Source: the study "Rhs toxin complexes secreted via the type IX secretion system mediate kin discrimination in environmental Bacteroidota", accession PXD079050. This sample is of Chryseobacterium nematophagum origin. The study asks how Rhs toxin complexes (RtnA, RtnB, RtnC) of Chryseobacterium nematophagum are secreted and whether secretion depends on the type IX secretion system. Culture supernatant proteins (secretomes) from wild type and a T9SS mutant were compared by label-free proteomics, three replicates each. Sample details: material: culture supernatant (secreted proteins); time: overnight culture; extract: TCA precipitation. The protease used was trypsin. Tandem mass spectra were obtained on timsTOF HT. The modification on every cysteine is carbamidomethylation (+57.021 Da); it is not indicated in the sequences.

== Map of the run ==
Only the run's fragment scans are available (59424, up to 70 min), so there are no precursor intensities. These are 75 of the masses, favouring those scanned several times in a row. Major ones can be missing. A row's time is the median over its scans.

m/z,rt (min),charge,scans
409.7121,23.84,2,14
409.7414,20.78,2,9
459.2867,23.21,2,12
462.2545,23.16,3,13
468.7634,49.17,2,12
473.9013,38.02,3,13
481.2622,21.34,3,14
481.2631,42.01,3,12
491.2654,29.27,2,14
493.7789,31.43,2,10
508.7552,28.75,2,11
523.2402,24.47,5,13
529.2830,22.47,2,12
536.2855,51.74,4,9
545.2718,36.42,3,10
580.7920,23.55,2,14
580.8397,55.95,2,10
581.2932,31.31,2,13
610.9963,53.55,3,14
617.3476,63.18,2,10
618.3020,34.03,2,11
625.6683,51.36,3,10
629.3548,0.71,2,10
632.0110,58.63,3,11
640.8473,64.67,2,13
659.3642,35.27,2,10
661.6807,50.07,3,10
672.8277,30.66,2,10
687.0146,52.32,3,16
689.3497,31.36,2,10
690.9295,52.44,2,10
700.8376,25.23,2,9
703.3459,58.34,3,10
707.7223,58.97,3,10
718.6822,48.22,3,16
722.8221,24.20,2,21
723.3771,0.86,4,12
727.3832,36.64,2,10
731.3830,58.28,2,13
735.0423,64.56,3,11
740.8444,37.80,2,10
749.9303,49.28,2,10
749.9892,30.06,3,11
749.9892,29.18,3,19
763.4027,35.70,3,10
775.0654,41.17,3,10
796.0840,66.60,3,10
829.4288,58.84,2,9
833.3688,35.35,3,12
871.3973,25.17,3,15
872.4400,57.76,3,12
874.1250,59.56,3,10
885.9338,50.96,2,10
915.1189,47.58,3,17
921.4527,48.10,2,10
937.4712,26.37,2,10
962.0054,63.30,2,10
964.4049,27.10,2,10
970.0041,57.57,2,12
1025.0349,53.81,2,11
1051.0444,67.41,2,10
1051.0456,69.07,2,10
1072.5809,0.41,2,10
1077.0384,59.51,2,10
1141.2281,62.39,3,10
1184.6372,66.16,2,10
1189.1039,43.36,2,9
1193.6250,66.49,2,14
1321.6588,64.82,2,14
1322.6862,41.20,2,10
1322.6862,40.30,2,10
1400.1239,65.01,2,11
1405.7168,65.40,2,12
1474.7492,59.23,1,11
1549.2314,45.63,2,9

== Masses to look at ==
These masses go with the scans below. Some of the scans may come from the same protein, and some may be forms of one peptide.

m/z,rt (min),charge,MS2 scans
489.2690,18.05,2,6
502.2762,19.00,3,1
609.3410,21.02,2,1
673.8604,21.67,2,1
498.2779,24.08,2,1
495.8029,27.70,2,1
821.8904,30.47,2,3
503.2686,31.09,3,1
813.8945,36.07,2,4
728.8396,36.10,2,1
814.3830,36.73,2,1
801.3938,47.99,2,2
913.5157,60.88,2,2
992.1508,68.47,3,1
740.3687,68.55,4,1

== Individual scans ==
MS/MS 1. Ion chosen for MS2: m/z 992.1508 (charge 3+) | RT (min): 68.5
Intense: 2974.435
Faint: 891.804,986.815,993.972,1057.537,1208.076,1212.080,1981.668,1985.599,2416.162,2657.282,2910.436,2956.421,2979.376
Rank 1: M[+15.9949]AVNKPTLADVYSEEYAHFLEVFER (0.60); something unlisted (0.40)
Source protein: L-lysine-epsilon aminotransferase (D1632_10560, A0A3M7LD68), if the peptide is right
Ions assigned:
| m/z | ion |
|---|---|
| 1057.54 | b10 |
| 1208.08 | y20++ |
| 2657.28 | y22 |
| 2974.44 | prec |

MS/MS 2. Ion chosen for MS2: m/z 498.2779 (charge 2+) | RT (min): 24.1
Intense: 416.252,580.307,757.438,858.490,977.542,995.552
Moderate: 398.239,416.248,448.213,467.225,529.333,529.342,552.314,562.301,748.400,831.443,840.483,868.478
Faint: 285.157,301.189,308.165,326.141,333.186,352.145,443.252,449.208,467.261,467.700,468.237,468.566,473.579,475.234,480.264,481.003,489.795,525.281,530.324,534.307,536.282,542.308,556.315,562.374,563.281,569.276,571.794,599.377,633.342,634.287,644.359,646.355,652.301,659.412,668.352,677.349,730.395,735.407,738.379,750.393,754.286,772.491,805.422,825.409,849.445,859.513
Rank 1: HTLDIPATK (0.99)
Source protein: L-lysine-epsilon aminotransferase (D1632_10560, A0A3M7LD68)
Ions assigned:
| m/z | ion |
|---|---|
| 301.19 | y3-H2O |
| 398.24 | y4-H2O |
| 416.25 | y4 |
| 443.25 | int(TLDI) |
| 449.21 | b4-H2O |
| 467.23 | b4 |
| 529.33 | y5 |
| 552.31 | a5 |
| 562.30 | b5-H2O |
| 580.31 | b5 |
| 644.36 | y6 |
| 730.40 | b7-H2O |
| 748.40 | b7 |
| 757.44 | y7 |
| 831.44 | b8-H2O |
| 840.48 | y8-H2O |
| 849.45 | b8 |
| 858.49 | y8 |
| 995.55 | prec |

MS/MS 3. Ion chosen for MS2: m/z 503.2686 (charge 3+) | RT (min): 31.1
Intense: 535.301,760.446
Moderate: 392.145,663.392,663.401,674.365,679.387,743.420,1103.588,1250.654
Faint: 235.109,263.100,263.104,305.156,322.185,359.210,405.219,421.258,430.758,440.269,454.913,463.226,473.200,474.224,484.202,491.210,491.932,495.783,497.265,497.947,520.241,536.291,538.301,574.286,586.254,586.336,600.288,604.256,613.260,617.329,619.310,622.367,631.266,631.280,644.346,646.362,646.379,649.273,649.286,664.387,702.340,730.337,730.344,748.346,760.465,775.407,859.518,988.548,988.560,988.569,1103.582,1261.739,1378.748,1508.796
Rank 1: EKFDEVPKNVFR (0.99)
Source protein: L-lysine-epsilon aminotransferase (D1632_10560, A0A3M7LD68)
Ions assigned:
| m/z | ion |
|---|---|
| 235.11 | int(FD-CO) |
| 263.10 | int(FD) |
| 305.16 | y2-NH3 |
| 322.19 | y2 |
| 392.15 | int(FDE) |
| 405.22 | b3 |
| 421.26 | y3 |
| 491.21 | int(FDEV) |
| 497.27 | prec-H2O+++ |
| 520.24 | b4 |
| 535.30 | y4 |
| 586.34 | int(PKNVF) |
| 631.27 | b5-H2O |
| 646.36 | y5-NH3 |
| 649.29 | b5 |
| 663.39 | y5 |
| 730.34 | b6-H2O |
| 743.42 | y6-NH3 |
| 748.35 | b6 |
| 760.45 | y6 |
| 859.52 | y7 |
| 988.56 | y8 |
| 1103.58 | y9 |
| 1250.65 | y10 |
| 1378.75 | y11 |

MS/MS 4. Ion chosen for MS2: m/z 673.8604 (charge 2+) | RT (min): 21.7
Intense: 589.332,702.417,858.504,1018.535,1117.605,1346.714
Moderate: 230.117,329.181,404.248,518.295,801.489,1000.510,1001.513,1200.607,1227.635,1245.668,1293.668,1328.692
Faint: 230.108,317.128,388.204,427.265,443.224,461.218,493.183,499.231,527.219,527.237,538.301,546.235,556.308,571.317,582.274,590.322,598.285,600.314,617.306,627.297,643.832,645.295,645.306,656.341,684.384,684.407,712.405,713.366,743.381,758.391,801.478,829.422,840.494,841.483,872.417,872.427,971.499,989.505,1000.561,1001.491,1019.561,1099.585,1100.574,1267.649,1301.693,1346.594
Rank 1: TQVCGVLANKEK (0.99)
Source protein: L-lysine-epsilon aminotransferase (D1632_10560, A0A3M7LD68)
Ions assigned:
| m/z | ion |
|---|---|
| 230.12 | b2 |
| 317.13 | int(VCG) |
| 329.18 | b3 |
| 404.25 | y3 |
| 427.27 | int(LANK) |
| 443.22 | int(ANKE) |
| 518.30 | y4 |
| 546.24 | b5 |
| 571.32 | y5-H2O |
| 589.33 | y5 |
| 617.31 | a6 |
| 627.30 | b6-H2O |
| 645.31 | b6 |
| 684.41 | y6-H2O |
| 702.42 | y6 |
| 758.39 | b7 |
| 801.48 | y7 |
| 829.42 | b8 |
| 840.49 | y8-H2O |
| 841.48 | y8-NH3 |
| 858.50 | y8 |
| 1000.51 | y9-H2O |
| 1001.51 | y9-NH3 |
| 1018.54 | y9 |
| 1099.59 | y10-H2O |
| 1100.57 | y10-NH3 |
| 1117.61 | y10 |
| 1200.61 | b11 |
| 1227.64 | y11-H2O |
| 1245.67 | y11 |
| 1346.71 | prec |

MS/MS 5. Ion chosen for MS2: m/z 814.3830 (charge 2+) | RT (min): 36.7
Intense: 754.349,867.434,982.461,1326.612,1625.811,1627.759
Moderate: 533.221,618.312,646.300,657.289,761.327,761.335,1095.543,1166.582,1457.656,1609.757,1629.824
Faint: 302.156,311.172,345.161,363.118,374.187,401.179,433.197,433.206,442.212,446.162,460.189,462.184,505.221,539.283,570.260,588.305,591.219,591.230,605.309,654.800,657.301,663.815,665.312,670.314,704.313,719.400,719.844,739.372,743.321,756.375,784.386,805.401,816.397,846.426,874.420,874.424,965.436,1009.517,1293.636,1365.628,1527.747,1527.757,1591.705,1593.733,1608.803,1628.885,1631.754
Rank 1: GLMCAIDLPSHEQ[+0.9840]R (0.95)
Source protein: L-lysine-epsilon aminotransferase (D1632_10560, A0A3M7LD68)
Ions assigned:
| m/z | ion |
|---|---|
| 302.16 | b3 |
| 345.16 | int(CAI) |
| 363.12 | int(MCA) |
| 433.21 | y3 |
| 460.19 | int(CAID) |
| 462.18 | b4 |
| 533.22 | b5 |
| 570.26 | y4 |
| 618.31 | a6 |
| 646.30 | b6 |
| 654.80 | y11-H2O++ |
| 657.30 | y5 |
| 663.82 | y11++ |
| 743.32 | b7-H2O |
| 754.35 | y6 |
| 761.34 | b7 |
| 846.43 | a8 |
| 867.43 | y7 |
| 874.42 | b8 |
| 965.44 | y8-NH3 |
| 982.46 | y8 |
| 1095.54 | y9 |
| 1166.58 | y10 |
| 1326.61 | y11 |
| 1457.66 | y12 |
| 1627.76 | prec |

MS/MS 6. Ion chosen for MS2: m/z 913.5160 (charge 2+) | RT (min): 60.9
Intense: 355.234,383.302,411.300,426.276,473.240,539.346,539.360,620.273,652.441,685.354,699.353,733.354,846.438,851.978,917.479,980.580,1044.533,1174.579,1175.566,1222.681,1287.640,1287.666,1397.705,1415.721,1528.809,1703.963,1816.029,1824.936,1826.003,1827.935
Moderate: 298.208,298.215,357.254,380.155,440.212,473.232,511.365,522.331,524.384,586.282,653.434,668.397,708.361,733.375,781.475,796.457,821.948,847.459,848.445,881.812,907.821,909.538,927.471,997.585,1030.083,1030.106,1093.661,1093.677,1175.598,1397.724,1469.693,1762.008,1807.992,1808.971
Rank 1: LALIQIEQAILM[+15.9949]NPDK (0.99)
Source protein: L-lysine-epsilon aminotransferase (D1632_10560, A0A3M7LD68)
Ions assigned:
| m/z | ion |
|---|---|
| 298.22 | b3 |
| 355.23 | int(LIQ) |
| 383.30 | a4 |
| 411.30 | b4 |
| 473.23 | y4 |
| 522.33 | b5-NH3 |
| 539.36 | b5 |
| 620.27 | y5 |
| 652.44 | b6 |
| 699.35 | y12-H2O++ |
| 708.36 | y12++ |
| 733.35 | y6 |
| 781.48 | b7 |
| 846.44 | y7 |
| 848.45 | y15-NH3++ |
| 909.54 | b8 |
| 917.48 | y8 |
| 980.58 | b9 |
| 1093.66 | b10 |
| 1174.58 | y10 |
| 1287.67 | y11 |
| 1397.71 | y12-H2O |
| 1415.72 | y12 |
| 1528.81 | y13 |
| 1826.00 | prec |

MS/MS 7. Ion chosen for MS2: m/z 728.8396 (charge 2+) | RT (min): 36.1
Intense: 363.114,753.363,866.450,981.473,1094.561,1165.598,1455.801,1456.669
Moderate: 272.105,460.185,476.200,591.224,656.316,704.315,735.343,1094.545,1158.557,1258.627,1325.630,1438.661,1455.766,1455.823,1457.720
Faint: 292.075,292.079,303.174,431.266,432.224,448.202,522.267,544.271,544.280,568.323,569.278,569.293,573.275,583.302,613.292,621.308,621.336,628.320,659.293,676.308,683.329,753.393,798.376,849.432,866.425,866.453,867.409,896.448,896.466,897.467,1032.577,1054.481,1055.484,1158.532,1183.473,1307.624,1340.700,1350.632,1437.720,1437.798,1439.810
Rank 1: MCAIDLPSHEQR (0.99)
Source protein: L-lysine-epsilon aminotransferase (D1632_10560, A0A3M7LD68)
Ions assigned:
| m/z | ion |
|---|---|
| 292.08 | b2 |
| 303.17 | y2 |
| 363.11 | b3 |
| 432.22 | y3 |
| 448.20 | a4 |
| 460.19 | int(CAID) |
| 476.20 | b4 |
| 569.28 | y4 |
| 583.30 | y10++ |
| 591.22 | b5 |
| 656.32 | y5 |
| 704.32 | b6 |
| 735.34 | y6-H2O |
| 753.36 | y6 |
| 849.43 | y7-NH3 |
| 866.45 | y7 |
| 981.47 | y8 |
| 1094.56 | y9 |
| 1165.60 | y10 |
| 1307.62 | y11-H2O |
| 1325.63 | y11 |
| 1456.67 | prec |

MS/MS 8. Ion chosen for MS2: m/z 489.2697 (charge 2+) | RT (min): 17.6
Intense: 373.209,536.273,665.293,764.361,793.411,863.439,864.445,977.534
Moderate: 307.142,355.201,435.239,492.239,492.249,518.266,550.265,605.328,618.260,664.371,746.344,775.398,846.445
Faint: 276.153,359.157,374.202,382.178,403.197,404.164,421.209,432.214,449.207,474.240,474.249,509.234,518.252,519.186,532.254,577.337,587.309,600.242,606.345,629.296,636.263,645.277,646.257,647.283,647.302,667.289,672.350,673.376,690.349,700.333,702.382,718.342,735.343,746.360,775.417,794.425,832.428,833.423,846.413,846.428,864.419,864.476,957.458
Rank 1: LAEKYPEK (0.99)
Source protein: L-lysine-epsilon aminotransferase (D1632_10560, A0A3M7LD68)
Ions assigned:
| m/z | ion |
|---|---|
| 276.15 | y2 |
| 355.20 | y3-H2O |
| 373.21 | y3 |
| 403.20 | int(EKY-H2O) |
| 421.21 | int(EKY) |
| 492.25 | int(AEKY) |
| 518.27 | y4-H2O |
| 536.27 | y4 |
| 577.34 | a5 |
| 605.33 | b5 |
| 664.37 | y5 |
| 702.38 | b6 |
| 775.40 | y6-H2O |
| 793.41 | y6 |
| 846.43 | y7-H2O |
| 864.45 | y7 |
| 977.53 | prec |

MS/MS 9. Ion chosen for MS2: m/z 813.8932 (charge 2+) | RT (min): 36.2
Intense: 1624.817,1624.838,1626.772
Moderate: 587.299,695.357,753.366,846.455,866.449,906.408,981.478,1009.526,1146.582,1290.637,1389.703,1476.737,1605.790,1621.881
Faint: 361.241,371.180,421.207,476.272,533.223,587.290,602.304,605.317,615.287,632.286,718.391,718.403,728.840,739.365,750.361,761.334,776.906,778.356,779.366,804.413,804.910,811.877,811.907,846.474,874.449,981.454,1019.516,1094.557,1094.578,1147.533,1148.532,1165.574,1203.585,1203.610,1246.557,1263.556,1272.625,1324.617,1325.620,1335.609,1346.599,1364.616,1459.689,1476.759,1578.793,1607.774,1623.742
Compared with scan 5, the neutral mass is about 0.98 Da lighter. Shared peaks include scan 5's b5 and b7. Moved by the same mass: that scan's y6 to 753.37, y7 to 866.45, y8 to 981.48, y9 to 1094.56, y11 to 1325.62.
Rank 1: GLMCAIDLPSHEQR (0.90)
Source protein: L-lysine-epsilon aminotransferase (D1632_10560, A0A3M7LD68)
Ions assigned:
| m/z | ion |
|---|---|
| 533.22 | b5 |
| 728.84 | y12++ |
| 753.37 | y6 |
| 761.33 | b7 |
| 866.45 | y7 |
| 981.48 | y8 |
| 1094.56 | y9 |
| 1324.62 | b12 |
| 1325.62 | y11 |
| 1626.77 | prec |

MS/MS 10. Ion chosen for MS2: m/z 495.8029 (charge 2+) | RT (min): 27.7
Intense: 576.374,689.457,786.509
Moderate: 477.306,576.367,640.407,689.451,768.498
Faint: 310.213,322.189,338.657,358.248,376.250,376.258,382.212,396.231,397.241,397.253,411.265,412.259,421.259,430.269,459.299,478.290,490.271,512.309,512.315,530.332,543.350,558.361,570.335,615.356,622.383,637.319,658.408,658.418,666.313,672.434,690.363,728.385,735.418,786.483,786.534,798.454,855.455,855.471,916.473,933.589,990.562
Rank 1: GFPLVTTKK (0.99)
Source protein: Thymidylate synthase (thyA, A0A3M7L9M7)
Ions assigned:
| m/z | ion |
|---|---|
| 310.21 | int(PLV) |
| 358.25 | y3-H2O |
| 376.26 | y3 |
| 411.27 | int(PLVT) |
| 430.27 | int(VTTK) |
| 459.30 | y4-H2O |
| 477.31 | y4 |
| 512.31 | int(PLVTT) |
| 558.36 | y5-H2O |
| 576.37 | y5 |
| 615.36 | b6 |
| 640.41 | int(PLVTTK) |
| 672.43 | y6-NH3 |
| 689.46 | y6 |
| 768.50 | y7-H2O |
| 786.51 | y7 |
| 933.59 | y8 |

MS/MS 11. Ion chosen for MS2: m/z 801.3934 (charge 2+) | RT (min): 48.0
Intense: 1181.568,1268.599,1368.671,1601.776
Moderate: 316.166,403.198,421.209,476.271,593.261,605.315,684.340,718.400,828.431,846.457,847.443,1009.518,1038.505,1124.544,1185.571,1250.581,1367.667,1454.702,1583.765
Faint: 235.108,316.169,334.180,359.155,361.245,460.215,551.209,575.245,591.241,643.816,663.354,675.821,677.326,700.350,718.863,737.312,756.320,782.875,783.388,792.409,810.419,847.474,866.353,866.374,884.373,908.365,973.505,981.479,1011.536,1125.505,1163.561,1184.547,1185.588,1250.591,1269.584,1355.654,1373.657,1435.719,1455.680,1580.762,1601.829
Rank 1: INSTFGGNFIDM[+15.9949]LR at M+1 (0.95)
Source protein: L-lysine-epsilon aminotransferase (D1632_10560, A0A3M7LD68)
Ions assigned:
| m/z | ion |
|---|---|
| 643.82 | y11++ |
| 663.35 | y5 |
| 677.33 | b7 |
| 792.41 | y6-H2O |
| 810.42 | y6 |
| 981.48 | y8 |
| 1038.51 | y9 |
| 1185.57 | y10 |
| 1268.60 | y11-H2O |
| 1269.58 | y11-NH3 |
| 1355.65 | y12-H2O |
| 1373.66 | y12 |

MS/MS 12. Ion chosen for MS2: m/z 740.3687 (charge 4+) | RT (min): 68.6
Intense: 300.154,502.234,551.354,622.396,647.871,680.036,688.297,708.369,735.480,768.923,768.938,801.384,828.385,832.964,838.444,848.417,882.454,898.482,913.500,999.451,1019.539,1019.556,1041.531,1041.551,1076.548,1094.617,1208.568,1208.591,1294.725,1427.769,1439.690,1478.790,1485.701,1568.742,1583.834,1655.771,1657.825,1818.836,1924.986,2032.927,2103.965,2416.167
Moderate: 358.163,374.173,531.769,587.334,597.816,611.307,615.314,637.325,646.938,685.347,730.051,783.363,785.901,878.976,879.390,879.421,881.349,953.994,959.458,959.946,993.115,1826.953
Rank 1: MAVNKPTLADVYSEEYAHFLEVFER (0.90)
Source protein: L-lysine-epsilon aminotransferase (D1632_10560, A0A3M7LD68)
Ions assigned:
| m/z | ion |
|---|---|
| 300.15 | int(LAD) |
| 828.39 | y13++ |
| 838.44 | b8-NH3 |
| 848.42 | y21+++ |
| 959.46 | y15++ |
| 1041.53 | b10 |
| 1076.55 | y8 |
| 1439.69 | y11 |
| 1568.74 | y12 |
| 1655.77 | y13 |
| 1818.84 | y14 |
| 2032.93 | y16 |
| 2103.97 | y17 |

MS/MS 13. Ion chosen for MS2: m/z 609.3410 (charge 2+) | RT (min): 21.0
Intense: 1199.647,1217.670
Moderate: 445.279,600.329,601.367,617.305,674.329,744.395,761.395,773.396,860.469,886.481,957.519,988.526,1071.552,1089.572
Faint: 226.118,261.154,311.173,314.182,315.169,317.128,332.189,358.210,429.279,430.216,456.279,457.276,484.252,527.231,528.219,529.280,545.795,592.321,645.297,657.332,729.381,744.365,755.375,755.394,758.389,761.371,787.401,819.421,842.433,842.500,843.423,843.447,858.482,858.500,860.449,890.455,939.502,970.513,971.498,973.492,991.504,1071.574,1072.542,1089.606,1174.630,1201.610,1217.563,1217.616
Rank 1: KTQVCGVLANK (0.99)
Source protein: L-lysine-epsilon aminotransferase (D1632_10560, A0A3M7LD68)
Ions assigned:
| m/z | ion |
|---|---|
| 261.15 | y2 |
| 314.18 | y3-H2O |
| 315.17 | y3-NH3 |
| 317.13 | int(VCG) |
| 332.19 | y3 |
| 358.21 | b3 |
| 429.28 | a4 |
| 445.28 | y4 |
| 457.28 | b4 |
| 600.33 | prec-H2O++ |
| 601.37 | y6 |
| 617.31 | b5 |
| 674.33 | b6 |
| 744.37 | y7-NH3 |
| 755.39 | b7-H2O |
| 761.40 | y7 |
| 773.40 | b7 |
| 843.45 | y8-NH3 |
| 858.48 | a8 |
| 860.47 | y8 |
| 886.48 | b8 |
| 939.50 | b9-H2O |
| 957.52 | b9 |
| 971.50 | y9-NH3 |
| 988.53 | y9 |
| 1071.55 | b10 |
| 1072.54 | y10-NH3 |
| 1089.57 | y10 |
| 1217.67 | prec |

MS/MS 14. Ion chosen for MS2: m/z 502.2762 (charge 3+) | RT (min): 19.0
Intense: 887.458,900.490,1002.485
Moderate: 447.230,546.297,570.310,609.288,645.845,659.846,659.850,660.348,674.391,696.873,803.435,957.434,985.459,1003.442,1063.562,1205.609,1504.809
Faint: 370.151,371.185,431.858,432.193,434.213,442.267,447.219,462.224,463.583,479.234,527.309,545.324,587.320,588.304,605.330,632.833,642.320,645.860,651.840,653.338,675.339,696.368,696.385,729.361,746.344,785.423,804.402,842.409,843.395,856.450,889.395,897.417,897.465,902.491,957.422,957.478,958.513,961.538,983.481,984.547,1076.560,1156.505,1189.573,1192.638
Compared with scan 8, this peptide measures about 527.28 Da heavier. The peaks in common include scan 8's b5. Moved by the same mass: scan 8's y2 to 803.44 (y7 here), y3 to 900.49 (y8 here), y4 to 1063.56 (y9 here).
Rank 1: LAEKYPEKVSNAR (0.99)
Source protein: L-lysine-epsilon aminotransferase (D1632_10560, A0A3M7LD68)
Ions assigned:
| m/z | ion |
|---|---|
| 442.27 | b4 |
| 447.23 | y4 |
| 546.30 | y5 |
| 587.32 | b5-H2O |
| 588.30 | b5-NH3 |
| 605.33 | b5 |
| 651.84 | y11-H2O++ |
| 674.39 | y6 |
| 696.37 | y12++ |
| 785.42 | y7-H2O |
| 803.44 | y7 |
| 900.49 | y8 |
| 1063.56 | y9 |
| 1504.81 | prec |

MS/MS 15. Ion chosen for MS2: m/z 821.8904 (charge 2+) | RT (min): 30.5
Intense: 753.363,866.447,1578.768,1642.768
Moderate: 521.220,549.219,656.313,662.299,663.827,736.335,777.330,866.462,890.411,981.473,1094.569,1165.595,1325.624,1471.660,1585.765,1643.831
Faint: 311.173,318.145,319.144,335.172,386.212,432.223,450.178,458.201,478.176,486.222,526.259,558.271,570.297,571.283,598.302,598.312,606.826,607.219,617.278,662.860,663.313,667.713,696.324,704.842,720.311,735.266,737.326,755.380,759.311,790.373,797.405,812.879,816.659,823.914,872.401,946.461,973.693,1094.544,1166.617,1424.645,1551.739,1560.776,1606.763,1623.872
Compared with scan 9, this peptide measures about 15.99 Da heavier. The peaks in common include scan 9's y6, y7, y8, y9 and y11. Shifted by that mass: scan 9's b5 to 549.22, b7 to 777.33.
Rank 1: GLM[+15.9949]CAIDLPSHEQR (0.99)
Source protein: L-lysine-epsilon aminotransferase (D1632_10560, A0A3M7LD68)
Ions assigned:
| m/z | ion |
|---|---|
| 318.15 | b3 |
| 432.22 | y3 |
| 478.18 | b4 |
| 521.22 | a5 |
| 549.22 | b5 |
| 598.30 | b6-CH4SO |
| 656.31 | y5 |
| 662.30 | b6 |
| 663.31 | y11++ |
| 736.34 | y6-NH3 |
| 753.36 | y6 |
| 759.31 | b7-H2O |
| 777.33 | b7 |
| 812.88 | prec-H2O++ |
| 866.45 | y7 |
| 872.40 | b8-H2O |
| 890.41 | b8 |
| 981.47 | y8 |
| 1094.57 | y9 |
| 1165.60 | y10 |
| 1325.62 | y11 |
| 1585.77 | y13 |
| 1642.77 | prec |

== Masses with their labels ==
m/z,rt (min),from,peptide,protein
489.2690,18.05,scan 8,LAEKYPEK,L-lysine-epsilon aminotransferase (A0A3M7LD68)
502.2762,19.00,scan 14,LAEKYPEKVSNAR,L-lysine-epsilon aminotransferase (A0A3M7LD68)
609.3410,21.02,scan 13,KTQVCGVLANK,L-lysine-epsilon aminotransferase (A0A3M7LD68)
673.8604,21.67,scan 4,TQVCGVLANKEK,L-lysine-epsilon aminotransferase (A0A3M7LD68)
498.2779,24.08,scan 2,HTLDIPATK,L-lysine-epsilon aminotransferase (A0A3M7LD68)
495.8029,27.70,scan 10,GFPLVTTKK,thyA
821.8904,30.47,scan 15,GLM[+15.9949]CAIDLPSHEQR,L-lysine-epsilon aminotransferase (A0A3M7LD68)
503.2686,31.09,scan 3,EKFDEVPKNVFR,L-lysine-epsilon aminotransferase (A0A3M7LD68)
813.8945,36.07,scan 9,GLMCAIDLPSHEQR,L-lysine-epsilon aminotransferase (A0A3M7LD68)
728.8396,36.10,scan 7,MCAIDLPSHEQR,L-lysine-epsilon aminotransferase (A0A3M7LD68)
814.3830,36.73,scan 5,GLMCAIDLPSHEQ[+0.9840]R,L-lysine-epsilon aminotransferase (A0A3M7LD68)
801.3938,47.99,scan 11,INSTFGGNFIDM[+15.9949]LR at M+1,L-lysine-epsilon aminotransferase (A0A3M7LD68)
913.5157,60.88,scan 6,LALIQIEQAILM[+15.9949]NPDK,L-lysine-epsilon aminotransferase (A0A3M7LD68)
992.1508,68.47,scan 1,M[+15.9949]AVNKPTLADVYSEEYAHFLEVFER (uncertain),"L-lysine-epsilon aminotransferase (A0A3M7LD68), if the peptide is right"
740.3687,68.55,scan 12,MAVNKPTLADVYSEEYAHFLEVFER,L-lysine-epsilon aminotransferase (A0A3M7LD68)

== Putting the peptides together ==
- Scans 2, 3, 4, 5, 6, 7, 8, 9, 11, 12, 13, 14 and 15: 11 peptides of L-lysine-epsilon aminotransferase (D1632_10560, A0A3M7LD68). These scans cover residues 3-11, 77-101, 208-223, 293-315, 320-333, 364-376 and 379-392 of its 441 residues. Scan 1 may belong here too.